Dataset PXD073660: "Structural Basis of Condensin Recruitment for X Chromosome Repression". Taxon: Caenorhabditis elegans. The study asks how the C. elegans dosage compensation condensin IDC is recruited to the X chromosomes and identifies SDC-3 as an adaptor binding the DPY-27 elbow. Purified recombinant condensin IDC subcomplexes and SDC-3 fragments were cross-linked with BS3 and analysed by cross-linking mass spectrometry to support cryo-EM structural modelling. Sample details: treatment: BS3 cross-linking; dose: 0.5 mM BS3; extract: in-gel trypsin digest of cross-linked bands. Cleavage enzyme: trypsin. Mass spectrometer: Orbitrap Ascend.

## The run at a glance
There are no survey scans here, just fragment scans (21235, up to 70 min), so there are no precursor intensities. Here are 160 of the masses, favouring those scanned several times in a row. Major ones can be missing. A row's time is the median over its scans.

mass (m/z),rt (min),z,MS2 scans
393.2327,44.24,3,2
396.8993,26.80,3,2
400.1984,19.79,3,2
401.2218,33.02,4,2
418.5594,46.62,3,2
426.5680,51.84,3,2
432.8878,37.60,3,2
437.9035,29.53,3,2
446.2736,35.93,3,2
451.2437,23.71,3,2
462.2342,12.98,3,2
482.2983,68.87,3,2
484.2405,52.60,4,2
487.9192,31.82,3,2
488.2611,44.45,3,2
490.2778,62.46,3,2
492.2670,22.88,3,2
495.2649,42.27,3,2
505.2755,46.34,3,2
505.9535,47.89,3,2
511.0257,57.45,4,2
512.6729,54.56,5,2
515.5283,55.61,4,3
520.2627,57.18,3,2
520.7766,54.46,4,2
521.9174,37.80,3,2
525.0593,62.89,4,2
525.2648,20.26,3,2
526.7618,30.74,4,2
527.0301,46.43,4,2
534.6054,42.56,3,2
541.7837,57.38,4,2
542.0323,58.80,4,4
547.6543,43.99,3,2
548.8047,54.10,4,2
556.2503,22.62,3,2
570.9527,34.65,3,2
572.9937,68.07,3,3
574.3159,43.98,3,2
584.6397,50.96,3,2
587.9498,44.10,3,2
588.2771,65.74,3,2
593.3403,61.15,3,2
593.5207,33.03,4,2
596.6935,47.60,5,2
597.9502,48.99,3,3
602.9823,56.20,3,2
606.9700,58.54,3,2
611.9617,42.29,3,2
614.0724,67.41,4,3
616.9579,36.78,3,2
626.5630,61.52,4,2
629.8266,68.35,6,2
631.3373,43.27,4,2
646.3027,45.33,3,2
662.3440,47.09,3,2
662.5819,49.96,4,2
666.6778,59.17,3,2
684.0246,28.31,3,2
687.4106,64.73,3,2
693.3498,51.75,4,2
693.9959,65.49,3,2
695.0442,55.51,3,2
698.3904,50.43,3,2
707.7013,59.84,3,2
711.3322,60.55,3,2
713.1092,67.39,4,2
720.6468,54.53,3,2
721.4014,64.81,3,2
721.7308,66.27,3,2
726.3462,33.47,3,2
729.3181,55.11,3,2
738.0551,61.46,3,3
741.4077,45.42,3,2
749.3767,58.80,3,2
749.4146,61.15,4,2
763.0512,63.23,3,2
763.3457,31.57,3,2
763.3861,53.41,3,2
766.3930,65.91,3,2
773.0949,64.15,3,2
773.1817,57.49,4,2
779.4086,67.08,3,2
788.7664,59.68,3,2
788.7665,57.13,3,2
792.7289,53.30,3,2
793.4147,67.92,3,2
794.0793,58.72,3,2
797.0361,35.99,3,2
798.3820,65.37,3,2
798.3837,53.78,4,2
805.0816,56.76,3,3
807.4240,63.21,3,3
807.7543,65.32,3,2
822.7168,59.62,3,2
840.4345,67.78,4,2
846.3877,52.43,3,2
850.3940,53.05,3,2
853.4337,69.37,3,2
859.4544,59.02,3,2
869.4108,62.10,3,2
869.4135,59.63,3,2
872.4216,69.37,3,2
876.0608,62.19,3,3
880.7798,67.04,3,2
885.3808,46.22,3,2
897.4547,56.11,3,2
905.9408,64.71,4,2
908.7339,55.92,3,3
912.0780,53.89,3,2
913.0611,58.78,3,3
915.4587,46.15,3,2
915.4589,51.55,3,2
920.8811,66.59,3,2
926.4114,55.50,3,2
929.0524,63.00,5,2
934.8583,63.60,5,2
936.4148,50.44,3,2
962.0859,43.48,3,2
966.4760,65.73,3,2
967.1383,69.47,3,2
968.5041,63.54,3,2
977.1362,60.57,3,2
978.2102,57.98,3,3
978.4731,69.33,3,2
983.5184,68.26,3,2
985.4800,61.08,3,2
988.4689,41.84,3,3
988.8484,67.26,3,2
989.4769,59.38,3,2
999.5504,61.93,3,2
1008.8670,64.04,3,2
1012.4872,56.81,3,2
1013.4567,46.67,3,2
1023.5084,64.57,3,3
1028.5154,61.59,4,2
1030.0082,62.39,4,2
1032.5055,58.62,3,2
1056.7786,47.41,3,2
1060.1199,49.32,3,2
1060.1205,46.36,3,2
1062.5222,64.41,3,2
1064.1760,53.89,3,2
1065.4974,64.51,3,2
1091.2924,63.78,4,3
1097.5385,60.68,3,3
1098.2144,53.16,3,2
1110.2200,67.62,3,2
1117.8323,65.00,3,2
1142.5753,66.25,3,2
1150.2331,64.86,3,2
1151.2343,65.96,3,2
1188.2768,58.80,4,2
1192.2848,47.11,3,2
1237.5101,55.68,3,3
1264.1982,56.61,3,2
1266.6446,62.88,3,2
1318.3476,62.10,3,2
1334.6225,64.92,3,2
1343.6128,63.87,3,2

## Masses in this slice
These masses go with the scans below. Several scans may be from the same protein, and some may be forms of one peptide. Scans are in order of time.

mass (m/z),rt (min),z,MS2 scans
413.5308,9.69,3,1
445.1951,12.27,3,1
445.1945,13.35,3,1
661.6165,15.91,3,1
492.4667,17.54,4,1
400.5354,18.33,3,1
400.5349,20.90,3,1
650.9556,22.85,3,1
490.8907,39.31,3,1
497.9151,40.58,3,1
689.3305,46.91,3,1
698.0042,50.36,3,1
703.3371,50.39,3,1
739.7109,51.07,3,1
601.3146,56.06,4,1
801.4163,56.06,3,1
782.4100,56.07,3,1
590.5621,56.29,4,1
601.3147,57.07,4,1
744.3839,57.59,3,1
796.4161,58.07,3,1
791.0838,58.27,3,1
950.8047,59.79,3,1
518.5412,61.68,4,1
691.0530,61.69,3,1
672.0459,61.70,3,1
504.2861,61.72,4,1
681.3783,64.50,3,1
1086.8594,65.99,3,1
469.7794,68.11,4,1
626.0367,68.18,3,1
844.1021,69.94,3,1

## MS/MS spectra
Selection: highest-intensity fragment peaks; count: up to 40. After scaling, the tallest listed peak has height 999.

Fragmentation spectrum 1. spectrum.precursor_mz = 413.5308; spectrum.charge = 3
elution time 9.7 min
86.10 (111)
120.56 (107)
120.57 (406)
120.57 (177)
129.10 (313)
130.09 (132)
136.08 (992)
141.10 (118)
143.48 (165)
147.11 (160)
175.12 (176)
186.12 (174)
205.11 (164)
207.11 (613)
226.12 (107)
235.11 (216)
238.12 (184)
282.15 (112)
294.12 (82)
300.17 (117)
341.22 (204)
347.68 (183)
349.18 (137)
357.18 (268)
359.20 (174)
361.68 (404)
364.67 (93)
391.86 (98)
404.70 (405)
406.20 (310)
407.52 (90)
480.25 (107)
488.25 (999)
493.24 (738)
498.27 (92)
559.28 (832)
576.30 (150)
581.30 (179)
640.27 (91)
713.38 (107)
Suggested sequence: K(+57.02)NPTTM(+15.99)SGSSR
Posterior probability: 60%
Other contenders: (+57.02)-KNPTTM(+15.99)SGSSR (25%)
Same sequence; the site is what is uncertain.
Marked peaks for the first candidate: 175.12 [y1]; 238.12 [y5-H2O^2+]; 300.17 [b2]; 349.18 [y3]; 364.67 [b6-H2O^2+]; 406.20 [y4]; 480.25 [b4-H2O]; 493.24 [y5]; 498.27 [b4]; 581.30 [b5-H2O]; 640.27 [y6]

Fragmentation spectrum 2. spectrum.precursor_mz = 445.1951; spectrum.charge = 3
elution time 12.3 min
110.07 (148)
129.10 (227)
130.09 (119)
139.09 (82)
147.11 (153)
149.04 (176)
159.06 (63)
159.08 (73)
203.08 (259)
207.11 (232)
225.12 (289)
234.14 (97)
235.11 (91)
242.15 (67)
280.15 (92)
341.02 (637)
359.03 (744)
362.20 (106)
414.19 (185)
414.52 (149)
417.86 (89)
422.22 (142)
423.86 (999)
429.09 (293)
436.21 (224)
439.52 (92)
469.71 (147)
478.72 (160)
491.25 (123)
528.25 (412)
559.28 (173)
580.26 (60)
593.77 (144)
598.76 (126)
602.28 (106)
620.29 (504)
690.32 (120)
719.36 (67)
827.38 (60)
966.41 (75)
Suggested sequence: M(+15.99)MVEHMHSTSK
Posterior probability: 95%
Other contenders: MM(+15.99)VEHMHSTSK (5%)
Same sequence; the site is what is uncertain.
Marked peaks for the first candidate: 110.07 [imm H]; 129.10 [y1-H2O]; 130.09 [y1-NH3]; 147.11 [y1]; 234.14 [y2]; 280.15 [y5^2+]; 414.19 [y7^2+]; 422.22 [y4]; 423.86 [prec-CH4SO^3+]; 439.52 [prec-NH3^3+]; 469.71 [y8-H2O^2+]; 478.72 [y8^2+]; 528.25 [y9^2+]; 559.28 [y5]; 580.26 [b5-CH4SO]; 593.77 [y10^2+]; 690.32 [y6]; 827.38 [y7]

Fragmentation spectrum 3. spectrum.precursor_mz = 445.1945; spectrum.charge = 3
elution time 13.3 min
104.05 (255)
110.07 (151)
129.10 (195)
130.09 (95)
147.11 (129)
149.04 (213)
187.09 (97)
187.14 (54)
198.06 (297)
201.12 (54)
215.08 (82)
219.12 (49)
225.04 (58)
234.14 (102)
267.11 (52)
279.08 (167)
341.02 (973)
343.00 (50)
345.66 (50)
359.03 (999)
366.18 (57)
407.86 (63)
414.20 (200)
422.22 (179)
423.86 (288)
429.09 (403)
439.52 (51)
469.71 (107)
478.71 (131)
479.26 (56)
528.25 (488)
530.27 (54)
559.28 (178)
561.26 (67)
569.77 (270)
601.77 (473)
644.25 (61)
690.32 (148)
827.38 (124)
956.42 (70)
The same precursor as scan 2. A modification may sit on another residue here, which would move the fragments between the two sites. Shared peaks include that scan's y2, y4, y5, y6, y7, y7^2+, y8^2+ and y9^2+.
Suggested sequence: MM(+15.99)VEHMHSTSK
Posterior probability: 80%
Other contenders: M(+15.99)MVEHMHSTSK (15%)
Same sequence; the site is what is uncertain.
Marked peaks for the first candidate: 104.05 [imm M]; 110.07 [imm H]; 129.10 [y1-H2O]; 130.09 [y1-NH3]; 147.11 [y1]; 215.08 [b2-CH4SO]; 234.14 [y2]; 267.11 [int(EH)]; 279.08 [b2]; 345.66 [y6^2+]; 366.18 [int(VEH)]; 414.20 [y7^2+]; 422.22 [y4]; 423.86 [prec-CH4SO^3+]; 439.52 [prec-NH3^3+]; 469.71 [y8-H2O^2+]; 478.71 [y8^2+]; 528.25 [y9^2+]; 559.28 [y5]; 569.77 [y10-CH4SO^2+]; 601.77 [y10^2+]; 644.25 [b5]; 690.32 [y6]; 827.38 [y7]; 956.42 [y8]

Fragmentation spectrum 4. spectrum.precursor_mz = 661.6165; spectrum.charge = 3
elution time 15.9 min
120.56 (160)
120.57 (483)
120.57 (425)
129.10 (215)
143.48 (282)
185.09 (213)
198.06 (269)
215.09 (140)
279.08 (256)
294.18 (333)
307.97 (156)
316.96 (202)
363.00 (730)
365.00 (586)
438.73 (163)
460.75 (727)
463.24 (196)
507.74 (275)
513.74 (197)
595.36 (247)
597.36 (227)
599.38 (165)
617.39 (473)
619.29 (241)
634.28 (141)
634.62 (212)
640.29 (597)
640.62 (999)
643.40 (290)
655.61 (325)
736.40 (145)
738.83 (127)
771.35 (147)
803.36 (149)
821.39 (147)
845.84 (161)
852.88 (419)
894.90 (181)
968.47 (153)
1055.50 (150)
Suggested sequence: M(+15.99)MVEHM(+15.99)HSTSKNDEFK
Posterior probability: 50%
Other contenders: MM(+15.99)VEHM(+15.99)HSTSKNDEFK (40%)
Same sequence; the site is what is uncertain.
Marked peaks for the first candidate: 129.10 [y1-H2O]; 215.09 [b2-CH4SO]; 279.08 [b2]; 294.18 [y2]; 634.28 [y5-H2O]; 640.29 [prec-CH4SO^3+]; 640.62 [prec-CH4SO^3+ iso1]; 655.61 [prec-H2O^3+]; 738.83 [y12^2+]; 771.35 [y13-CH4SO^2+]; 803.36 [y13^2+]; 852.88 [y14^2+]; 968.47 [y8]; 1055.50 [y9]

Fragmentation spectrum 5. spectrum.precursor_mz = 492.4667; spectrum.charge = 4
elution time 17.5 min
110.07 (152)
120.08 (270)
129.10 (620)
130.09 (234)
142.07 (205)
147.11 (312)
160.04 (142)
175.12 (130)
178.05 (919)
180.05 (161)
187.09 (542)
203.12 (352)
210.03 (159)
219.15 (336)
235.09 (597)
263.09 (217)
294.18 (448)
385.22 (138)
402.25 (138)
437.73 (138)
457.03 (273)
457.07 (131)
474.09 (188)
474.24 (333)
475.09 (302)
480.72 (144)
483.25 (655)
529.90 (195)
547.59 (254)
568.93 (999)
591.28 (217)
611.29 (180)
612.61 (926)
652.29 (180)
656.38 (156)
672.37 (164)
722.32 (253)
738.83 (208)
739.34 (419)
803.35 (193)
Suggested sequence: MMVEHM(+15.99)HSTSKNDEFK
Posterior probability: 90%
Marked peaks: 110.07 [imm H]; 120.08 [imm F]; 129.10 [y1-H2O]; 130.09 [y1-NH3]; 147.11 [y1]; 235.09 [a2]; 263.09 [b2]; 294.18 [y2]; 568.93 [y14^3+]; 612.61 [y15^3+]; 652.29 [y5]; 738.83 [y12^2+]; 803.35 [y13^2+]

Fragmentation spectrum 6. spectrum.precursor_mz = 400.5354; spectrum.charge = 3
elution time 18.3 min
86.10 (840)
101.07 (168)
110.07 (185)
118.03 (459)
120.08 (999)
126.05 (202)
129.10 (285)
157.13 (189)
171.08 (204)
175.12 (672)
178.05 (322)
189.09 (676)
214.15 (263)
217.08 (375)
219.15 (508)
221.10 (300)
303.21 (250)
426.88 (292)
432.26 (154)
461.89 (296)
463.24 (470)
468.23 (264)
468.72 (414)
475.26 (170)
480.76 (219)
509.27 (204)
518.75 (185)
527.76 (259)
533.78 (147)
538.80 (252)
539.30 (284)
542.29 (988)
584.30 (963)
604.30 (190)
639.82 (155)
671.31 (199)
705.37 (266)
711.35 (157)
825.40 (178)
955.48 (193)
Suggested sequence: FVQND(+57.02)GGLHR
Posterior probability: 20%
Other contenders: FVQNDGGLH(+57.02)R (20%)
Same sequence; the site is what is uncertain.
Marked peaks for the first candidate: 86.10 [imm L/I]; 101.07 [imm Q]; 110.07 [imm H]; 120.08 [imm F]; 175.12 [y1]; 219.15 [a2]; 468.23 [y8-H2O^2+]; 468.72 [y8-NH3^2+]; 539.30 [y5]; 711.35 [y6]; 825.40 [y7]

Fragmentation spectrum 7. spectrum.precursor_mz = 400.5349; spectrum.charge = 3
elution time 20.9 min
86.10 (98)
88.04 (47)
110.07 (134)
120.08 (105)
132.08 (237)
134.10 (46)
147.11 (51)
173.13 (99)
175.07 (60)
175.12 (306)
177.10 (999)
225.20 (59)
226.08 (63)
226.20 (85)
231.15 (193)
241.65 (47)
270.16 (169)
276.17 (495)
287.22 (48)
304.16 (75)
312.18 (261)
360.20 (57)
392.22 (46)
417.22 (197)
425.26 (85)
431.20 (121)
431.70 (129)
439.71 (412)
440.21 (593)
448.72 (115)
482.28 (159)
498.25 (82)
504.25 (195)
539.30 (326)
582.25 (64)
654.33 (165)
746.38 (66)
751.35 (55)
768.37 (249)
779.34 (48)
Suggested sequence: (+57.02)-FVQNDGGLHR
Posterior probability: 85%
Marked peaks: 86.10 [imm L/I]; 88.04 [imm D]; 110.07 [imm H]; 120.08 [imm F]; 175.12 [y1]; 177.10 [a1]; 241.65 [y4^2+]; 270.16 [y5^2+]; 276.17 [a2]; 304.16 [b2]; 312.18 [y2]; 425.26 [y3]; 439.71 [y8-H2O^2+]; 440.21 [y8-NH3^2+]; 448.72 [y8^2+]; 482.28 [y4]; 498.25 [y9^2+]; 539.30 [y5]; 654.33 [y6]; 751.35 [y7-NH3]; 768.37 [y7]

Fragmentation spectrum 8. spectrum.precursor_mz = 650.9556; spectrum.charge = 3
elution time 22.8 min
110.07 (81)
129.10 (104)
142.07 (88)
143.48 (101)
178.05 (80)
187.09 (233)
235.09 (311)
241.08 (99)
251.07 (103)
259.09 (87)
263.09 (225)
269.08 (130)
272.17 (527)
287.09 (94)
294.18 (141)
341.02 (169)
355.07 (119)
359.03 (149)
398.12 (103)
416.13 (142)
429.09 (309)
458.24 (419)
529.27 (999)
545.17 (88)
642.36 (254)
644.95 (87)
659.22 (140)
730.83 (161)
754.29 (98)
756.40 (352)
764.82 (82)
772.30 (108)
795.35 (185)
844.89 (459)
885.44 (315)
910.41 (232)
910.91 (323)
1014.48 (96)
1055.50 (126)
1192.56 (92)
Relative to scan 5, the neutral mass is about 15.99 Da lighter. Shared peaks include scan 5's b2 and y2. Shifted by that mass, divided by the ion's charge: scan 5's y12^2+ to 730.83, y13^2+ to 795.35.
Suggested sequence: MMVEHMHSTSKNDEFK
Posterior probability: 99%
Marked peaks: 110.07 [imm H]; 129.10 [y1-H2O]; 235.09 [a2]; 263.09 [b2]; 294.18 [y2]; 644.95 [prec-H2O^3+]; 730.83 [y12^2+]; 764.82 [b13^2+]; 795.35 [y13^2+]; 844.89 [y14^2+]; 910.41 [y15^2+]; 910.91 [y15^2+ iso1]; 1055.50 [y9]; 1192.56 [y10]

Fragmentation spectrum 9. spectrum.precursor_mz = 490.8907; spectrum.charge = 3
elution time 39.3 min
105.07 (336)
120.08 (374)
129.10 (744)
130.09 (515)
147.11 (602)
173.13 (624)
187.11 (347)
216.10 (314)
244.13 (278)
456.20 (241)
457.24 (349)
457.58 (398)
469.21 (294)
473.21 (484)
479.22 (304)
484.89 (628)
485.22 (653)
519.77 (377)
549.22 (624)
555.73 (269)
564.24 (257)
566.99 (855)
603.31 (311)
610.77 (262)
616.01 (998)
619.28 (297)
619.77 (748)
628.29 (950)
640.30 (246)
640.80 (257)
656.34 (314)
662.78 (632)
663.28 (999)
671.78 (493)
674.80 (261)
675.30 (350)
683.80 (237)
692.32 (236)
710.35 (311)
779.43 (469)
Suggested sequence: SQC(+57.02)VELIDNINK with a calcium ion in place of two protons (+37.947 Da); the site is not settled
Posterior probability: 40%
Marked peaks: 129.10 [y1-H2O]; 130.09 [y1-NH3]; 147.11 [y1]; 216.10 [b2]; 244.13 [y2-NH3]; 484.89 [prec-H2O^3+]; 485.22 [prec-NH3^3+]; 603.31 [y5]; 619.28 [y10-H2O^2+]; 619.77 [y10-NH3^2+]; 628.29 [y10^2+]; 683.80 [y11-NH3^2+]; 692.32 [y11^2+]

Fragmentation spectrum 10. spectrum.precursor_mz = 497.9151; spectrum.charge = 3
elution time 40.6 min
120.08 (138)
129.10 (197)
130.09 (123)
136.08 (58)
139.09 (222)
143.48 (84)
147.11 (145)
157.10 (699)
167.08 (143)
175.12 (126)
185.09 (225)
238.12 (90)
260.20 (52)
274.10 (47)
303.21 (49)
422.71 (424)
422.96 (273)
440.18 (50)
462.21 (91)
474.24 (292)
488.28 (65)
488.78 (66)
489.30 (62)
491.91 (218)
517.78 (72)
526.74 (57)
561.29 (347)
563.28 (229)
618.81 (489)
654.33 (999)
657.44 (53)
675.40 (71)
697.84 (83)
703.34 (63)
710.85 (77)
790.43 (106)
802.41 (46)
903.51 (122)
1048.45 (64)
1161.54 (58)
Suggested sequence: (+26.02)-ASADSMIDRVC(+57.02)IK
Posterior probability: 80%
Marked peaks: 129.10 [y1-H2O]; 130.09 [y1-NH3]; 147.11 [y1]; 157.10 [a2]; 167.08 [b2-H2O]; 185.09 [b2]; 238.12 [b3-H2O]; 260.20 [y2]; 274.10 [int(SAD)]; 440.18 [b5-H2O]; 491.91 [prec-H2O^3+]; 517.78 [y8^2+]; 561.29 [y9^2+]; 618.81 [y10^2+]; 654.33 [y11^2+]; 675.40 [y5]; 697.84 [y12^2+]; 790.43 [y6]; 903.51 [y7]

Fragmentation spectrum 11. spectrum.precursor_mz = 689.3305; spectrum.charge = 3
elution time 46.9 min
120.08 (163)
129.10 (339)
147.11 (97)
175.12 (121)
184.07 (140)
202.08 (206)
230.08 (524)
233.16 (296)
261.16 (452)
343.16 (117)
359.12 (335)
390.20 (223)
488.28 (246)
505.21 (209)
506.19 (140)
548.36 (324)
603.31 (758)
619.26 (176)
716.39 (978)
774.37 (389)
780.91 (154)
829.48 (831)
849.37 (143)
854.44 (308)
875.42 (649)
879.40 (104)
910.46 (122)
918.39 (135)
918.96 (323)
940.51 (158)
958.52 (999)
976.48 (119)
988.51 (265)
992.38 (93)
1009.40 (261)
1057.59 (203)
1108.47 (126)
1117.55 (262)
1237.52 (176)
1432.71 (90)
Suggested sequence: NDEFKSQC(+57.02)VELIDNINK
Posterior probability: 99%
Marked peaks: 120.08 [imm F]; 129.10 [y1-H2O]; 147.11 [y1]; 202.08 [a2]; 230.08 [b2]; 261.16 [y2]; 343.16 [int(IDN)]; 359.12 [b3]; 488.28 [y4]; 505.21 [b8^2+]; 506.19 [b4]; 603.31 [y5]; 619.26 [b10^2+]; 716.39 [y6]; 780.91 [y13^2+]; 829.48 [y7]; 849.37 [b7]; 854.44 [y14^2+]; 918.96 [y15^2+]; 940.51 [y8-H2O]; 958.52 [y8]; 976.48 [y16^2+]; 992.38 [b8-NH3]; 1009.40 [b8]; 1057.59 [y9]; 1108.47 [b9]; 1237.52 [b10]; 1432.71 [y12]

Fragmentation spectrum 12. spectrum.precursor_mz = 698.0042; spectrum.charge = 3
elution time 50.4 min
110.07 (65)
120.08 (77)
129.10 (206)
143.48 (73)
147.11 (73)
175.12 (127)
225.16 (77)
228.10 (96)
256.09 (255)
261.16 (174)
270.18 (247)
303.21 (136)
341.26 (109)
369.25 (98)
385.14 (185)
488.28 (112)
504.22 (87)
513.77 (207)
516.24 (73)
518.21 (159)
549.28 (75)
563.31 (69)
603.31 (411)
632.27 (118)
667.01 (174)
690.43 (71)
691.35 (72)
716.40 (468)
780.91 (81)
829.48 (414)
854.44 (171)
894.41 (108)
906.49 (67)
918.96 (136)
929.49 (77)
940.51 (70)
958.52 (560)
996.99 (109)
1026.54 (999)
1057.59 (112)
Relative to scan 11, this peptide measures about 26.02 Da heavier. Recurring here: scan 11's y5, y6, y7, y8, y9, y13^2+, y14^2+ and y15^2+. Moved by the same mass, divided by the ion's charge: that scan's b2 to 256.09, b3 to 385.14, b8^2+ to 518.21, b10^2+ to 632.27.
Suggested sequence: (+26.02)-NDEFKSQC(+57.02)VELIDNINK
Posterior probability: 80%
Marked peaks: 120.08 [imm F]; 129.10 [y1-H2O]; 147.11 [y1]; 228.10 [a2]; 256.09 [b2]; 261.16 [y2]; 385.14 [b3]; 488.28 [y4]; 518.21 [b8^2+]; 603.31 [y5]; 632.27 [b10^2+]; 716.40 [y6]; 780.91 [y13^2+]; 829.48 [y7]; 854.44 [y14^2+]; 918.96 [y15^2+]; 940.51 [y8-H2O]; 958.52 [y8]; 1057.59 [y9]

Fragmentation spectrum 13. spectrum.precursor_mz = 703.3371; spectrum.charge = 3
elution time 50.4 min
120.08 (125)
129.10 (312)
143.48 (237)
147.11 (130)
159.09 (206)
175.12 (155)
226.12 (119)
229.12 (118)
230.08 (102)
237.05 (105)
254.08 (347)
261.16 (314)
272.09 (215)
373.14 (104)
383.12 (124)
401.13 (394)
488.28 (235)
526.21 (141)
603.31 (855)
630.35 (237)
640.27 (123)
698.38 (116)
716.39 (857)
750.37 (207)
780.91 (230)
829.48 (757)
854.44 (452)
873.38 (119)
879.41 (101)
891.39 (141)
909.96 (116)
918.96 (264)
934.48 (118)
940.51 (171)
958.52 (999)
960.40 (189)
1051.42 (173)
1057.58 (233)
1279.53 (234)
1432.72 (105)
Against scan 11, the neutral mass is about 42.02 Da heavier. Shared peaks include that scan's y6, y7, y8, y9, y12, y13^2+, y14^2+ and y15^2+. Shifted by that mass, divided by the ion's charge: that scan's b3 to 401.13, b7 to 891.39, b8 to 1051.42, b8^2+ to 526.21, b10 to 1279.53.
Suggested sequence: (+42.01)-NDEFKSQC(+57.02)VELIDNINK
Posterior probability: 80%
Marked peaks: 120.08 [imm F]; 129.10 [y1-H2O]; 147.11 [y1]; 229.12 [int(VE)]; 230.08 [int(DN)]; 254.08 [b2-H2O]; 261.16 [y2]; 272.09 [b2]; 373.14 [a3]; 383.12 [b3-H2O]; 401.13 [b3]; 488.28 [y4]; 526.21 [b8^2+]; 603.31 [y5]; 640.27 [b10^2+]; 698.38 [y6-H2O]; 716.39 [y6]; 780.91 [y13^2+]; 829.48 [y7]; 854.44 [y14^2+]; 873.38 [b7-H2O]; 891.39 [b7]; 909.96 [y15-H2O^2+]; 918.96 [y15^2+]; 940.51 [y8-H2O]; 958.52 [y8]; 1051.42 [b8]; 1057.58 [y9]; 1279.53 [b10]; 1432.72 [y12]

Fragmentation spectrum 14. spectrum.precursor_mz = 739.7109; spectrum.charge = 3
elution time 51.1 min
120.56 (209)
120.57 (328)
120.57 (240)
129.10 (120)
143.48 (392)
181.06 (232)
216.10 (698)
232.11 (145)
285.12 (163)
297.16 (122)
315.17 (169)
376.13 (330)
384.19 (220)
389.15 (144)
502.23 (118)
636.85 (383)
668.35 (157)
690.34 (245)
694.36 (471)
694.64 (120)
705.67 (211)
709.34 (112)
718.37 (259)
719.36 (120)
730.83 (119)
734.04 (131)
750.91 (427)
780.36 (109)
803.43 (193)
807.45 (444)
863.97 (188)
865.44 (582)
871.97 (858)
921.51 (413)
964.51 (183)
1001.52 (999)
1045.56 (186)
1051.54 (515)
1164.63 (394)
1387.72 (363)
Suggested sequence: SQC(+57.02)VELIDNINKIESEGLR
Posterior probability: 99%
Marked peaks: 216.10 [b2]; 376.13 [b3]; 389.15 [int(C(+57.02)VE)]; 502.23 [int(C(+57.02)VEL)]; 636.85 [y11^2+]; 690.34 [y6]; 694.36 [y12^2+]; 734.04 [prec-NH3^3+]; 750.91 [y13^2+]; 803.43 [y7]; 807.45 [y14^2+]; 871.97 [y15^2+]; 921.51 [y16^2+]; 1001.52 [y17^2+]; 1045.56 [y9]; 1387.72 [y12]

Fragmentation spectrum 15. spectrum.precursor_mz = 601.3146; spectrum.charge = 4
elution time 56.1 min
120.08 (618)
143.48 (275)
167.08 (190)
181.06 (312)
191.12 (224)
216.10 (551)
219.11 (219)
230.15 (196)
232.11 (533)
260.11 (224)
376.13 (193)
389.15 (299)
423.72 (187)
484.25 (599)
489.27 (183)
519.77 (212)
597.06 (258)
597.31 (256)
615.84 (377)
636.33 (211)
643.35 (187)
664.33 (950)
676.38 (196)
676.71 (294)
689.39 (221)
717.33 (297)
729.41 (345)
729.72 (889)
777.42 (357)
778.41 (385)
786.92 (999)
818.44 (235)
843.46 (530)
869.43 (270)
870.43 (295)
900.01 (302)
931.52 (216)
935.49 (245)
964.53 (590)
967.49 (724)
Relative to scan 14, this peptide measures about 185.12 Da heavier. Shared peaks include that scan's b2 and b3. Moved by the same mass, divided by the ion's charge: that scan's y11^2+ to 729.41 (y12^2+ here), y12^2+ to 786.92 (y13^2+ here), y13^2+ to 843.46 (y14^2+ here), y14^2+ to 900.01 (y15^2+ here), y15^2+ to 964.53 (y16^2+ here).
Suggested sequence: SQC(+57.02)VELIDNINK(+57.02)IESEGLRK
Posterior probability: 75%
Marked peaks: 216.10 [b2]; 232.11 [int(C(+57.02)V-CO)]; 260.11 [int(C(+57.02)V)]; 376.13 [b3]; 389.15 [int(C(+57.02)VE)]; 597.06 [prec-NH3^4+]; 597.31 [prec-NH3^4+ iso1]; 615.84 [y10^2+]; 643.35 [y16^3+]; 676.38 [y17^3+]; 676.71 [y17^3+ iso1]; 689.39 [y6]; 717.33 [b6]; 729.41 [y12^2+]; 729.72 [y18^3+]; 778.41 [y13-NH3^2+]; 786.92 [y13^2+]; 818.44 [y7]; 843.46 [y14^2+]; 900.01 [y15^2+]; 931.52 [y8]; 964.53 [y16^2+]

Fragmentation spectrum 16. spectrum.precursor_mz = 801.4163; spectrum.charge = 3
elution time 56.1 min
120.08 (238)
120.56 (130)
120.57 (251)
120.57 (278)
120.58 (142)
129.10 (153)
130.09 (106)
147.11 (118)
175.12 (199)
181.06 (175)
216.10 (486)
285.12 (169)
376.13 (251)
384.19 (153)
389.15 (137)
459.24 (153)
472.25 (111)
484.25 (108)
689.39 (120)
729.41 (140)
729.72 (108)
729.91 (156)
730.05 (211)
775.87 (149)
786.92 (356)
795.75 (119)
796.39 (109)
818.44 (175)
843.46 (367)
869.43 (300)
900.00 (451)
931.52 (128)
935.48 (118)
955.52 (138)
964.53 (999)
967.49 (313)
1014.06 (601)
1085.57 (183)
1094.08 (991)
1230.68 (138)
Relative to scan 14, the neutral mass is about 185.12 Da heavier. Recurring here: that scan's b2 and b3. Moved by the same mass, divided by the ion's charge: that scan's y9 to 1230.68 (y10 here), y11^2+ to 729.41 (y12^2+ here), y12^2+ to 786.92 (y13^2+ here), y13^2+ to 843.46 (y14^2+ here), y14^2+ to 900.00 (y15^2+ here).
Suggested sequence: SQC(+57.02)VELIDNINK(+57.02)IESEGLRK
Posterior probability: 75%
Marked peaks: 129.10 [y1-H2O]; 130.09 [y1-NH3]; 147.11 [y1]; 216.10 [b2]; 376.13 [b3]; 389.15 [int(C(+57.02)VE)]; 689.39 [y6]; 729.41 [y12^2+]; 729.72 [y18^3+]; 729.91 [y12^2+ iso1]; 730.05 [y18^3+ iso1]; 786.92 [y13^2+]; 795.75 [prec-NH3^3+]; 818.44 [y7]; 843.46 [y14^2+]; 900.00 [y15^2+]; 931.52 [y8]; 955.52 [y16-H2O^2+]; 964.53 [y16^2+]; 1014.06 [y17^2+]; 1085.57 [y18-NH3^2+]; 1094.08 [y18^2+]; 1230.68 [y10]

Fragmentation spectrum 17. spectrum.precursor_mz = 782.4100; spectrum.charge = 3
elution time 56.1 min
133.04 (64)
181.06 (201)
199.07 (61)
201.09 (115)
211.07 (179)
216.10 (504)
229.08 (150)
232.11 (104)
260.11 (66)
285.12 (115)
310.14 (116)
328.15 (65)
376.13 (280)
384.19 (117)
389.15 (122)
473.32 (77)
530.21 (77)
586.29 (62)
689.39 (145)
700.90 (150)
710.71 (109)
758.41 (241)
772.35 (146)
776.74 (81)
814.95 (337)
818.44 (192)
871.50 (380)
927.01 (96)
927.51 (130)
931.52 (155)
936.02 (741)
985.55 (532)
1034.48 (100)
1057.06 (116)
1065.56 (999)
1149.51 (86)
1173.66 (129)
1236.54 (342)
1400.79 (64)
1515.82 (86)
Compared with scan 14, this peptide measures about 128.10 Da heavier. The peaks in common include that scan's b2 and b3. Moved by the same mass, divided by the ion's charge: scan 14's y6 to 818.44 (y7 here), y7 to 931.52 (y8 here), y9 to 1173.66 (y10 here), y11^2+ to 700.90 (y12^2+ here), y12 to 1515.82 (y13 here).
Suggested sequence: SQC(+57.02)VELIDNINKIESEGLRK
Posterior probability: 99%
Marked peaks: 133.04 [imm C(cam)]; 199.07 [b2-NH3]; 216.10 [b2]; 232.11 [int(C(+57.02)V-CO)]; 260.11 [int(C(+57.02)V)]; 376.13 [b3]; 389.15 [int(C(+57.02)VE)]; 473.32 [y4]; 689.39 [y6]; 700.90 [y12^2+]; 710.71 [y18^3+]; 758.41 [y13^2+]; 776.74 [prec-NH3^3+]; 814.95 [y14^2+]; 818.44 [y7]; 871.50 [y15^2+]; 927.01 [y16-H2O^2+]; 927.51 [y16-H2O^2+ iso1]; 931.52 [y8]; 936.02 [y16^2+]; 985.55 [y17^2+]; 1057.06 [y18-NH3^2+]; 1065.56 [y18^2+]; 1173.66 [y10]; 1400.79 [y12]; 1515.82 [y13]

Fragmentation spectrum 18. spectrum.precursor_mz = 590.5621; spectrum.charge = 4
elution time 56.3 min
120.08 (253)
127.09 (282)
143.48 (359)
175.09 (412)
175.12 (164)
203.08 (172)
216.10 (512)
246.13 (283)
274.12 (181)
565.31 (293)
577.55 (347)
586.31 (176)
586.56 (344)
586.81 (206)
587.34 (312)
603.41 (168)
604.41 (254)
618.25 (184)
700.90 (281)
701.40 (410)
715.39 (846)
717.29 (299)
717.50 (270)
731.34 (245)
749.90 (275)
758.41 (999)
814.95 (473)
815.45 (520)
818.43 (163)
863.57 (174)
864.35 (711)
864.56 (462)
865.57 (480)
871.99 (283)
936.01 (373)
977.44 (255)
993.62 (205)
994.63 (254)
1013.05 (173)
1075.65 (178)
Suggested sequence: SQC(+71.04)VELIDNINKIESEGLRK
Posterior probability: 40%
Marked peaks: 216.10 [b2]; 586.31 [prec-NH3^4+]; 586.56 [prec-NH3^4+ iso1]; 586.81 [prec-NH3^4+ iso2]; 587.34 [y10^2+]; 618.25 [b5]; 700.90 [y12^2+]; 701.40 [y12^2+ iso1]; 715.39 [y18^3+]; 731.34 [b6]; 749.90 [y13-NH3^2+]; 758.41 [y13^2+]; 814.95 [y14^2+]; 815.45 [y14^2+ iso1]; 818.43 [y7]; 936.01 [y16^2+]

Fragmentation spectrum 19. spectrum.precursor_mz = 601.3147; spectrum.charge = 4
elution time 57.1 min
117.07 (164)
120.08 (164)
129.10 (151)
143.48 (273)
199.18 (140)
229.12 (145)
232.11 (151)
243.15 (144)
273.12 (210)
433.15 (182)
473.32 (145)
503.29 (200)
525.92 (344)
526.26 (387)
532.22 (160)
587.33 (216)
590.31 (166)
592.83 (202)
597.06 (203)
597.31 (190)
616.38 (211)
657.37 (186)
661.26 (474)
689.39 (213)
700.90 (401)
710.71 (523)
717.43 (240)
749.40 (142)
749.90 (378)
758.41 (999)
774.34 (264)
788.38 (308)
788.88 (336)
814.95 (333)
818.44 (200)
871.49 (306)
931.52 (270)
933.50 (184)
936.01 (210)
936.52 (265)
Compared with scan 17, the neutral mass is about 57.02 Da heavier. The peaks in common include that scan's y7, y8, y12^2+, y13^2+, y14^2+, y15^2+, y16^2+ and y18^3+. Moved by the same mass: that scan's b2 to 273.12, b3 to 433.15.
Suggested sequence: (+57.02)-SQC(+57.02)VELIDNINKIESEGLRK
Posterior probability: 70%
Marked peaks: 117.07 [a1]; 129.10 [y1-H2O]; 229.12 [int(VE)]; 243.15 [int(NK)]; 273.12 [b2]; 433.15 [b3]; 473.32 [y4]; 532.22 [b4]; 587.33 [y10^2+]; 597.06 [prec-NH3^4+]; 597.31 [prec-NH3^4+ iso1]; 657.37 [y17^3+]; 661.26 [b5]; 689.39 [y6]; 700.90 [y12^2+]; 710.71 [y18^3+]; 749.40 [y13-H2O^2+]; 749.90 [y13-NH3^2+]; 758.41 [y13^2+]; 774.34 [b6]; 814.95 [y14^2+]; 818.44 [y7]; 871.49 [y15^2+]; 931.52 [y8]; 936.01 [y16^2+]; 936.52 [y16^2+ iso1]

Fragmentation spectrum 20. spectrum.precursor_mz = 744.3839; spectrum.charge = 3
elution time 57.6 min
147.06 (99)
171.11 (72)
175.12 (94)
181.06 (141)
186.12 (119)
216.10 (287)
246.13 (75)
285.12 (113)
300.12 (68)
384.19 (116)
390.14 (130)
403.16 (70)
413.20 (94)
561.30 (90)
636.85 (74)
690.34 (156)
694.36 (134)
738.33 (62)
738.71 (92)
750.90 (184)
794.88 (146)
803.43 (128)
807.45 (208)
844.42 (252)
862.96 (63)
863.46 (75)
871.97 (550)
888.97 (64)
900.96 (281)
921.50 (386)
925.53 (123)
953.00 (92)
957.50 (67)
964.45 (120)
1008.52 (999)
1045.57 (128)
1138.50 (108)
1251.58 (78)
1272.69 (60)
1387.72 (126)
Compared with scan 14, this peptide measures about 14.02 Da heavier. The peaks in common include that scan's y9, y11^2+, y12, y12^2+, y13^2+, y14^2+, y15^2+ and y16^2+. Moved by the same mass, divided by the ion's charge: that scan's b3 to 390.14, y17^2+ to 1008.52.
Suggested sequence: SQC(+71.04)VELIDNINKIESEGLR
Posterior probability: 90%
Marked peaks: 171.11 [int(GL)]; 175.12 [y1]; 216.10 [b2]; 390.14 [b3]; 403.16 [int(C(+71.04)VE)]; 561.30 [y5]; 636.85 [y11^2+]; 690.34 [y6]; 694.36 [y12^2+]; 738.71 [prec-NH3^3+]; 750.90 [y13^2+]; 803.43 [y7]; 807.45 [y14^2+]; 844.42 [b7]; 862.96 [y15-H2O^2+]; 863.46 [y15-NH3^2+]; 871.97 [y15^2+]; 921.50 [y16^2+]; 1008.52 [y17^2+]; 1045.57 [y9]; 1272.69 [y11]; 1387.72 [y12]

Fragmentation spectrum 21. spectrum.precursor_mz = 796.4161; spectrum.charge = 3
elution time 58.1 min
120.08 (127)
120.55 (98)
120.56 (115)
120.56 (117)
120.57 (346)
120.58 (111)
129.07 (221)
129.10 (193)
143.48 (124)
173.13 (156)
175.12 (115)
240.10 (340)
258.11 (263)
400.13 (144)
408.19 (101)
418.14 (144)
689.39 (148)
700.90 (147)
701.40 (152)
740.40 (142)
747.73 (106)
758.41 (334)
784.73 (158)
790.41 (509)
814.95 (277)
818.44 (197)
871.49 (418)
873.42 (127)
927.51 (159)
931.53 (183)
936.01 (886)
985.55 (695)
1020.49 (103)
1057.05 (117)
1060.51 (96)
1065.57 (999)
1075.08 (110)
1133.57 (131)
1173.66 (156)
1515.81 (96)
Relative to scan 17, the neutral mass is about 42.02 Da heavier. The peaks in common include that scan's y12^2+, y13, y13^2+, y14^2+, y15^2+, y16^2+, y17^2+ and y18^2+. Moved by the same mass: that scan's b3 to 418.14.
Suggested sequence: (+42.01)-SQC(+57.02)VELIDNINKIESEGLRK
Posterior probability: 75%
Marked peaks: 129.10 [y1-H2O]; 240.10 [b2-H2O]; 258.11 [b2]; 400.13 [b3-H2O]; 418.14 [b3]; 689.39 [y6]; 700.90 [y12^2+]; 701.40 [y12^2+ iso1]; 758.41 [y13^2+]; 790.41 [prec-H2O^3+]; 814.95 [y14^2+]; 818.44 [y7]; 871.49 [y15^2+]; 927.51 [y16-NH3^2+]; 931.53 [y8]; 936.01 [y16^2+]; 985.55 [y17^2+]; 1057.05 [y18-NH3^2+]; 1065.57 [y18^2+]; 1173.66 [y10]; 1515.81 [y13]

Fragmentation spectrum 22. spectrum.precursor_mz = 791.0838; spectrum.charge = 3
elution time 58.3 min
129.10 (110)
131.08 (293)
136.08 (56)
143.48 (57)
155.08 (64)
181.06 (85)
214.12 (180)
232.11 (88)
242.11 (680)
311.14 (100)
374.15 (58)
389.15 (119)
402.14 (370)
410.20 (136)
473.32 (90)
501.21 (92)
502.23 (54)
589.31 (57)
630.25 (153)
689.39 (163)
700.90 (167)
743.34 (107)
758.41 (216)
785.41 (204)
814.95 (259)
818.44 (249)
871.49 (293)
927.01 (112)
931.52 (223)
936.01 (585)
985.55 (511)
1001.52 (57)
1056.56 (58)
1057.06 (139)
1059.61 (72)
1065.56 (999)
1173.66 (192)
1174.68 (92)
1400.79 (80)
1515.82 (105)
Relative to scan 17, the neutral mass is about 26.02 Da heavier. Shared peaks include that scan's y12^2+, y13, y13^2+, y14^2+, y15^2+, y16^2+, y17^2+ and y18^2+. Shifted by that mass: that scan's b2 to 242.11, b3 to 402.14.
Suggested sequence: (+26.02)-SQC(+57.02)VELIDNINKIESEGLRK
Posterior probability: 85%
Marked peaks: 129.10 [y1-H2O]; 214.12 [a2]; 242.11 [b2]; 374.15 [a3]; 389.15 [int(C(+57.02)VE)]; 402.14 [b3]; 473.32 [y4]; 501.21 [b4]; 502.23 [int(C(+57.02)VEL)]; 630.25 [b5]; 689.39 [y6]; 700.90 [y12^2+]; 743.34 [b6]; 758.41 [y13^2+]; 785.41 [prec-NH3^3+]; 814.95 [y14^2+]; 818.44 [y7]; 871.49 [y15^2+]; 927.01 [y16-H2O^2+]; 931.52 [y8]; 936.01 [y16^2+]; 985.55 [y17^2+]; 1056.56 [y18-H2O^2+]; 1057.06 [y18-NH3^2+]; 1059.61 [y9]; 1065.56 [y18^2+]; 1173.66 [y10]; 1400.79 [y12]; 1515.82 [y13]

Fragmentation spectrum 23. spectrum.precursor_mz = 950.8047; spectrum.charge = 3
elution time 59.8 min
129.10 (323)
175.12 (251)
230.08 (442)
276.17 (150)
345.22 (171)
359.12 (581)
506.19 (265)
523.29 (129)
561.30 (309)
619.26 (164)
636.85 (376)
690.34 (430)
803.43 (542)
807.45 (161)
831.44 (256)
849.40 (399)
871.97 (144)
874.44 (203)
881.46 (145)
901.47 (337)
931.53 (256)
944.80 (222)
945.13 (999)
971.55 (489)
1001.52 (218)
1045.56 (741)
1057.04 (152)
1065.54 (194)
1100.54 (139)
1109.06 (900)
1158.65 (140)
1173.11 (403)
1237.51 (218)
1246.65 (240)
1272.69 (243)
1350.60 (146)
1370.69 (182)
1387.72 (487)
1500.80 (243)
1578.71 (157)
Compared with scan 14, the neutral mass is about 633.28 Da heavier. The peaks in common include scan 14's y6, y7, y9, y11^2+, y12, y14^2+, y15^2+ and y17^2+.
Suggested sequence: NDEFKSQC(+57.02)VELIDNINKIESEGLR
Posterior probability: 99%
Marked peaks: 175.12 [y1]; 230.08 [b2]; 276.17 [int(FK)]; 345.22 [y3]; 359.12 [b3]; 506.19 [b4]; 523.29 [y9^2+]; 561.30 [y5]; 619.26 [b10^2+]; 636.85 [y11^2+]; 690.34 [y6]; 803.43 [y7]; 807.45 [y14^2+]; 831.44 [y21^3+]; 871.97 [y15^2+]; 874.44 [y22^3+]; 931.53 [y8]; 944.80 [prec-H2O^3+]; 945.13 [prec-NH3^3+]; 1001.52 [y17^2+]; 1045.56 [y9]; 1057.04 [y18-NH3^2+]; 1065.54 [y18^2+]; 1100.54 [y19-NH3^2+]; 1109.06 [y19^2+]; 1158.65 [y10]; 1173.11 [y20^2+]; 1237.51 [b10]; 1246.65 [y21^2+]; 1272.69 [y11]; 1350.60 [b11]; 1370.69 [y12-NH3]; 1387.72 [y12]; 1500.80 [y13]; 1578.71 [b13]

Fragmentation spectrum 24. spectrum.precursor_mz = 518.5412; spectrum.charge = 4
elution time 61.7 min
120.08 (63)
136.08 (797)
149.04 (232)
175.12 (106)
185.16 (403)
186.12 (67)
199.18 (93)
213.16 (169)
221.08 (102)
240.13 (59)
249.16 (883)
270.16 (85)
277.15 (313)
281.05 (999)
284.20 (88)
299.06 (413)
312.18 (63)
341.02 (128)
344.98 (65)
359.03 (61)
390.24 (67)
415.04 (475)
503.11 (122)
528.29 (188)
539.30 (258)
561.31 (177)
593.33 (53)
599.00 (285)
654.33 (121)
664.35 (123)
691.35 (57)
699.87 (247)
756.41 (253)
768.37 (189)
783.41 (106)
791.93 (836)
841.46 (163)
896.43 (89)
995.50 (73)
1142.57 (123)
Relative to scan 7, the neutral mass is about 871.55 Da heavier. The peaks in common include scan 7's y1, y2, y5, y5^2+, y6 and y7.
Suggested sequence: YLLVALAK(+57.02)FVQNDGGLHR
Posterior probability: 90%
Marked peaks: 120.08 [imm F]; 136.08 [imm Y]; 175.12 [y1]; 185.16 [int(LV-CO)]; 213.16 [int(LV)]; 249.16 [a2]; 270.16 [y5^2+]; 277.15 [b2]; 284.20 [int(LVA)]; 312.18 [y2]; 390.24 [b3]; 528.29 [y14^3+]; 539.30 [y5]; 561.31 [y15^3+]; 599.00 [y16^3+]; 654.33 [y6]; 664.35 [y11^2+]; 691.35 [y12-NH3^2+]; 699.87 [y12^2+]; 756.41 [y13^2+]; 768.37 [y7]; 783.41 [y14-NH3^2+]; 791.93 [y14^2+]; 841.46 [y15^2+]; 896.43 [y8]; 995.50 [y9]; 1142.57 [y10]

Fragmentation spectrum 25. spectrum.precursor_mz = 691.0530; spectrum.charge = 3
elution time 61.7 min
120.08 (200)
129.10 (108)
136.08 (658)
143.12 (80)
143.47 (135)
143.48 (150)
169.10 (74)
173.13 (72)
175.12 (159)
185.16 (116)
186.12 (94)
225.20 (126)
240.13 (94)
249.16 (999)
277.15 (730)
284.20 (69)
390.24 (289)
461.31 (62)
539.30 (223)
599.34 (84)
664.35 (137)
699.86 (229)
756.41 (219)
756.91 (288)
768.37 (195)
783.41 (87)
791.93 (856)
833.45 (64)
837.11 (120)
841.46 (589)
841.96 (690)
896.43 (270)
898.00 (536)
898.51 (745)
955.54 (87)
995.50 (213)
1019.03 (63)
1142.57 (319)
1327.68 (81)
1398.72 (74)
The same neutral mass as scan 24, in a different charge state and at about the same time. Shared peaks include scan 24's y8, y9, y10, y11^2+, y12^2+, y13^2+, y14^2+ and y15^2+.
Suggested sequence: YLLVALAK(+57.02)FVQNDGGLHR
Posterior probability: 90%
Marked peaks: 120.08 [imm F]; 136.08 [imm Y]; 175.12 [y1]; 249.16 [a2]; 277.15 [b2]; 284.20 [int(LVA)]; 390.24 [b3]; 539.30 [y5]; 664.35 [y11^2+]; 699.86 [y12^2+]; 756.41 [y13^2+]; 756.91 [y13^2+ iso1]; 768.37 [y7]; 783.41 [y14-NH3^2+]; 791.93 [y14^2+]; 841.46 [y15^2+]; 841.96 [y15^2+ iso1]; 896.43 [y8]; 898.00 [y16^2+]; 898.51 [y16^2+ iso1]; 995.50 [y9]; 1142.57 [y10]; 1327.68 [y11]; 1398.72 [y12]

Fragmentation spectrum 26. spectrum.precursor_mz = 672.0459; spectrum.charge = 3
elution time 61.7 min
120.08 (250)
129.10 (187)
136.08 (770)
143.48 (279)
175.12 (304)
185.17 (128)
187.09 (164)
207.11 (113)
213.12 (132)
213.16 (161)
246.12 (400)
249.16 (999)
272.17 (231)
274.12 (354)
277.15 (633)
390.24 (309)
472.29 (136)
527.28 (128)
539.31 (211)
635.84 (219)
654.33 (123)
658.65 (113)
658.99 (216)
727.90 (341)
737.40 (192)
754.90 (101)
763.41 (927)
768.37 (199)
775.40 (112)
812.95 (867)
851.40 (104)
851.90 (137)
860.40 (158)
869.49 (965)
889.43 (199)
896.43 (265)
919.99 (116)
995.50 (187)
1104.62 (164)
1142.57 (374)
Compared with scan 24, this peptide measures about 57.02 Da lighter. Shared peaks include scan 24's b3, y1, y5, y6, y7, y8, y9 and y10. Moved by the same mass, divided by the ion's charge: that scan's y11^2+ to 635.84, y13^2+ to 727.90, y14^2+ to 763.41, y15^2+ to 812.95.
Suggested sequence: YLLVALAKFVQNDGGLHR
Posterior probability: 99%
Marked peaks: 120.08 [imm F]; 136.08 [imm Y]; 175.12 [y1]; 185.17 [int(LV-CO)]; 213.16 [int(LV)]; 249.16 [a2]; 277.15 [b2]; 390.24 [b3]; 539.31 [y5]; 635.84 [y11^2+]; 654.33 [y6]; 727.90 [y13^2+]; 754.90 [y14-NH3^2+]; 763.41 [y14^2+]; 768.37 [y7]; 812.95 [y15^2+]; 869.49 [y16^2+]; 896.43 [y8]; 995.50 [y9]; 1142.57 [y10]

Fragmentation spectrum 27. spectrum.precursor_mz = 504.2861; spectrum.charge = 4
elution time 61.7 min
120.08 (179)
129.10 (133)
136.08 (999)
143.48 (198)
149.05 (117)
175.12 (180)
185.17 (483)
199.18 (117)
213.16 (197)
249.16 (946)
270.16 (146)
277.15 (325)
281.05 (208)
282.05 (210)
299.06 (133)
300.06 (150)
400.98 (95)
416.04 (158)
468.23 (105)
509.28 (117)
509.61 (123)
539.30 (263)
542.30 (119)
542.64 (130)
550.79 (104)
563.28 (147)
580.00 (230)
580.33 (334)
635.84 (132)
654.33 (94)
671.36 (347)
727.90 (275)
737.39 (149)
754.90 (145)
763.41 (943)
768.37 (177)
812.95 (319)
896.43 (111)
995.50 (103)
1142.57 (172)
Same neutral mass as scan 26, in a different charge state and at about the same time. Recurring here: that scan's y7, y8, y9, y10, y11^2+, y13^2+, y14^2+ and y15^2+.
Suggested sequence: YLLVALAKFVQNDGGLHR
Posterior probability: 99%
Marked peaks: 120.08 [imm F]; 136.08 [imm Y]; 175.12 [y1]; 185.17 [int(LV-CO)]; 213.16 [int(LV)]; 249.16 [a2]; 270.16 [y5^2+]; 277.15 [b2]; 509.28 [y14^3+]; 509.61 [y14^3+ iso1]; 539.30 [y5]; 542.30 [y15^3+]; 542.64 [y15^3+ iso1]; 563.28 [y10-NH3^2+]; 580.00 [y16^3+]; 580.33 [y16^3+ iso1]; 635.84 [y11^2+]; 654.33 [y6]; 671.36 [y12^2+]; 727.90 [y13^2+]; 754.90 [y14-NH3^2+]; 763.41 [y14^2+]; 768.37 [y7]; 812.95 [y15^2+]; 896.43 [y8]; 995.50 [y9]; 1142.57 [y10]

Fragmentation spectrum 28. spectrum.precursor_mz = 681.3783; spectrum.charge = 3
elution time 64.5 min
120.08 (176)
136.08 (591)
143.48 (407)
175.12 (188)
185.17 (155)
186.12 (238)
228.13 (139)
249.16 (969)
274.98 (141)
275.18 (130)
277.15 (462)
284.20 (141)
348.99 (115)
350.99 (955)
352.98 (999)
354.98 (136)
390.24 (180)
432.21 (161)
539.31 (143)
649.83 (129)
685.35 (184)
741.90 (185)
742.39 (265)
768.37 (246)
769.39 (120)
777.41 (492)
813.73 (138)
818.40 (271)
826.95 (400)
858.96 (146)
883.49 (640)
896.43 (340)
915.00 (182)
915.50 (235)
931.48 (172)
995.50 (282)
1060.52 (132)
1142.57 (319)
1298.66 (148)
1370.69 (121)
Against scan 26, this peptide measures about 28.00 Da heavier. The peaks in common include scan 26's b2, b3, y1, y5, y7, y8, y9 and y10. Shifted by that mass, divided by the ion's charge: that scan's y11^2+ to 649.83, y13^2+ to 741.90, y14^2+ to 777.41, y15^2+ to 826.95, y16^2+ to 883.49.
Suggested sequence: YLLVALAK(+27.99)FVQNDGGLHR
Posterior probability: 90%
Marked peaks: 120.08 [imm F]; 136.08 [imm Y]; 175.12 [y1]; 228.13 [int(AK(+27.99))]; 249.16 [a2]; 277.15 [b2]; 284.20 [int(LVA)]; 390.24 [b3]; 539.31 [y5]; 649.83 [y11^2+]; 685.35 [y12^2+]; 741.90 [y13^2+]; 742.39 [y13^2+ iso1]; 768.37 [y7]; 777.41 [y14^2+]; 826.95 [y15^2+]; 883.49 [y16^2+]; 896.43 [y8]; 995.50 [y9]; 1142.57 [y10]; 1298.66 [y11]

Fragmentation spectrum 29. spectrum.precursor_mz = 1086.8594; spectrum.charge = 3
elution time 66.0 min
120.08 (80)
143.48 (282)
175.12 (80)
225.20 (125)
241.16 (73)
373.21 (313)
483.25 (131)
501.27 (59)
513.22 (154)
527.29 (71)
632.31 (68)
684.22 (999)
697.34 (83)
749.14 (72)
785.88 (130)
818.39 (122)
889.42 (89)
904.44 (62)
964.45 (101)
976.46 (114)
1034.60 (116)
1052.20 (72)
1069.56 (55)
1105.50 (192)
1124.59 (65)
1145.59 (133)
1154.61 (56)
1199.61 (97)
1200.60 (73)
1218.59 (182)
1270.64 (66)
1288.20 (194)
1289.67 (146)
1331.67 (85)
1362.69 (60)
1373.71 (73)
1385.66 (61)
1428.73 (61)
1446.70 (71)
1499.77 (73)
Suggested sequence: unknown

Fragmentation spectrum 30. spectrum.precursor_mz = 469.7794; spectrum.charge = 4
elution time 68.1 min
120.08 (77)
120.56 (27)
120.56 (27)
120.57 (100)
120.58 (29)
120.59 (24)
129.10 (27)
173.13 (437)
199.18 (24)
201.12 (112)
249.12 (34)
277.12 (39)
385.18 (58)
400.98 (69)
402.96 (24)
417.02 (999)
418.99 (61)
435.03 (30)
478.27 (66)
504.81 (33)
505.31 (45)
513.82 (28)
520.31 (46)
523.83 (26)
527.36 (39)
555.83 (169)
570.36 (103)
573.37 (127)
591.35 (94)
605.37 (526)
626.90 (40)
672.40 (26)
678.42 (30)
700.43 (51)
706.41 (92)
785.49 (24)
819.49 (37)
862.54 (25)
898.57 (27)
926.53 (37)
Suggested sequence: TVFEFLIQLLK(+57.02)DKPK
Posterior probability: 30%
Other contenders: TVFEFLIQLLKDK(+57.02)PK (30%); TVFEFLIQLLKD(+57.02)KPK (10%)
Same sequence; the site is what is uncertain.
Marked peaks for the first candidate: 120.08 [imm F]; 129.10 [y1-H2O]; 173.13 [a2]; 201.12 [b2]; 504.81 [y8-H2O^2+]; 505.31 [y8-NH3^2+]; 513.82 [y8^2+]; 570.36 [y9^2+]; 626.90 [y10^2+]; 672.40 [y5]; 700.43 [y11^2+]; 785.49 [y6]; 898.57 [y7]

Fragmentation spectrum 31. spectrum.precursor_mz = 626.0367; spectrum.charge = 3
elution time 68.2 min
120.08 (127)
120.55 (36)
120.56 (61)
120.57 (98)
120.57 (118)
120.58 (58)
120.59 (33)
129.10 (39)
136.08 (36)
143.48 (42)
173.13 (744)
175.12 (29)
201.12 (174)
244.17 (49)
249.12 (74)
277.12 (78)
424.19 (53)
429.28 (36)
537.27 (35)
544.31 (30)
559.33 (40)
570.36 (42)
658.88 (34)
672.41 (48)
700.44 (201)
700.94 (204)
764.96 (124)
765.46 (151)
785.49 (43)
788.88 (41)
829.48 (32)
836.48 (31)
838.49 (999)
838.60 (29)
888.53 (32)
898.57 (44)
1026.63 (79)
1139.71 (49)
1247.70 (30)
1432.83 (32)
Suggested sequence: TVFEFLIQLLKDK(+57.02)PK
Posterior probability: 90%
Marked peaks: 120.08 [imm F]; 129.10 [y1-H2O]; 173.13 [a2]; 201.12 [b2]; 244.17 [y2]; 249.12 [int(FE-CO)]; 277.12 [int(FE)]; 424.19 [int(FEF)]; 429.28 [y3]; 537.27 [int(FEFL)]; 544.31 [y4]; 559.33 [y13^3+]; 570.36 [y9^2+]; 672.41 [y5]; 700.44 [y11^2+]; 700.94 [y11^2+ iso1]; 764.96 [y12^2+]; 765.46 [y12^2+ iso1]; 785.49 [y6]; 829.48 [y13-H2O^2+]; 838.49 [y13^2+]; 898.57 [y7]; 1026.63 [y8]; 1139.71 [y9]

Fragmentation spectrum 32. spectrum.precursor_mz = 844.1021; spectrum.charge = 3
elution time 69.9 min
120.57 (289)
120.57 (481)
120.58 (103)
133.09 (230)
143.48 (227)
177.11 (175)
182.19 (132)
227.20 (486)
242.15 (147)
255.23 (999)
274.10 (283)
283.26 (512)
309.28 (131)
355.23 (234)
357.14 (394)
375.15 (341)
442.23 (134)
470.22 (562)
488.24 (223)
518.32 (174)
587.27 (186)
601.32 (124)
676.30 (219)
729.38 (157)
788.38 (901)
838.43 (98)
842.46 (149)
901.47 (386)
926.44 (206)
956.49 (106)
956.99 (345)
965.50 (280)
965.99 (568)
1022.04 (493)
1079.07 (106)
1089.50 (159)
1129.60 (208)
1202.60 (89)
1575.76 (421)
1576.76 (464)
Suggested sequence: (+57.02)-TDTIIQLLPEFLYHLSNGNER
Posterior probability: 50%
Other contenders: TD(+57.02)TIIQLLPEFLYHLSNGNER (25%)
Same sequence; the site is what is uncertain.
Marked peaks for the first candidate: 242.15 [int(IQ)]; 274.10 [b2]; 355.23 [int(IIQ)]; 357.14 [b3-H2O]; 375.15 [b3]; 470.22 [b4-H2O]; 488.24 [b4]; 601.32 [b5]; 676.30 [y6]; 729.38 [b6]; 788.38 [y13^2+]; 838.43 [prec-NH3^3+]; 842.46 [b7]; 901.47 [y15^2+]; 926.44 [y8]; 956.49 [y16-H2O^2+]; 956.99 [y16-NH3^2+]; 965.50 [y16^2+]; 965.99 [y16^2+ iso1]; 1022.04 [y17^2+]; 1089.50 [y9]; 1202.60 [y10]; 1575.76 [y13]; 1576.76 [y13 iso1]

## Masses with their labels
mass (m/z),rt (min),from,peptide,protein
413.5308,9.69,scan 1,K(+57.02)NPTTM(+15.99)SGSSR (site uncertain),dpy-28
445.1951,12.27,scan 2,M(+15.99)MVEHMHSTSK (site uncertain),dpy-28
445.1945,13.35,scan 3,MM(+15.99)VEHMHSTSK (site uncertain),dpy-28
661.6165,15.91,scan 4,M(+15.99)MVEHM(+15.99)HSTSKNDEFK (site uncertain),dpy-28
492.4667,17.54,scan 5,MMVEHM(+15.99)HSTSKNDEFK,dpy-28
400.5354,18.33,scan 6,FVQND(+57.02)GGLHR (only a guess),"dpy-28, if the peptide is right"
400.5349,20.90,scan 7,(+57.02)-FVQNDGGLHR,dpy-28
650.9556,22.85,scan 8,MMVEHMHSTSKNDEFK,dpy-28
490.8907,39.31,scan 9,"SQC(+57.02)VELIDNINK, carrying a calcium ion in place of two protons (+37.947 Da) at an undetermined site (only a guess)","dpy-28, if the peptide is right"
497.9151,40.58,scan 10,(+26.02)-ASADSMIDRVC(+57.02)IK (uncertain),"dpy-28, if the peptide is right"
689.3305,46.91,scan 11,NDEFKSQC(+57.02)VELIDNINK,dpy-28
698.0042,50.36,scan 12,(+26.02)-NDEFKSQC(+57.02)VELIDNINK (uncertain),"dpy-28, if the peptide is right"
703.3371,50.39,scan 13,(+42.01)-NDEFKSQC(+57.02)VELIDNINK (uncertain),"dpy-28, if the peptide is right"
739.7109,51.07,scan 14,SQC(+57.02)VELIDNINKIESEGLR,dpy-28
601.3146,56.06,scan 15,SQC(+57.02)VELIDNINK(+57.02)IESEGLRK (uncertain),"dpy-28, if the peptide is right"
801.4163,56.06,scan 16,SQC(+57.02)VELIDNINK(+57.02)IESEGLRK (uncertain),"dpy-28, if the peptide is right"
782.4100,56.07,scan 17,SQC(+57.02)VELIDNINKIESEGLRK,dpy-28
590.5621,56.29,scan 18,SQC(+71.04)VELIDNINKIESEGLRK (only a guess),"dpy-28, if the peptide is right"
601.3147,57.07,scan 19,(+57.02)-SQC(+57.02)VELIDNINKIESEGLRK (uncertain),"dpy-28, if the peptide is right"
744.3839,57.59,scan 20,SQC(+71.04)VELIDNINKIESEGLR,dpy-28
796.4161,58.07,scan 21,(+42.01)-SQC(+57.02)VELIDNINKIESEGLRK (uncertain),"dpy-28, if the peptide is right"
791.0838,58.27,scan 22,(+26.02)-SQC(+57.02)VELIDNINKIESEGLRK,dpy-28
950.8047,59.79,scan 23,NDEFKSQC(+57.02)VELIDNINKIESEGLR,dpy-28
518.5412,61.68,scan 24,YLLVALAK(+57.02)FVQNDGGLHR,dpy-28
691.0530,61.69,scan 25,YLLVALAK(+57.02)FVQNDGGLHR,dpy-28
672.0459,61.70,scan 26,YLLVALAKFVQNDGGLHR,dpy-28
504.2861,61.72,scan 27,YLLVALAKFVQNDGGLHR,dpy-28
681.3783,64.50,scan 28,YLLVALAK(+27.99)FVQNDGGLHR,dpy-28
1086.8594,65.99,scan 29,unknown,-
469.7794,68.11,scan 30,TVFEFLIQLLK(+57.02)DKPK (only a guess),"dpy-28, if the peptide is right"
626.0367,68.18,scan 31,TVFEFLIQLLKDK(+57.02)PK,dpy-28
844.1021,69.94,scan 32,(+57.02)-TDTIIQLLPEFLYHLSNGNER (only a guess),"dpy-28, if the peptide is right"

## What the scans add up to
- Scans 1, 2, 3, 4, 5, 7, 8, 11, 14, 17, 20, 22, 23, 24, 25, 26, 27, 28 and 31: 10 peptides of Condensin complex subunit 1 (dpy-28, Q9U2M1). These scans cover residues 1296-1310, 1337-1354, 1377-1412 and 1430-1440 of its 1499 residues. Scans 6, 9, 10, 12, 13, 15, 16, 18, 19, 21, 30 and 32 may belong here too.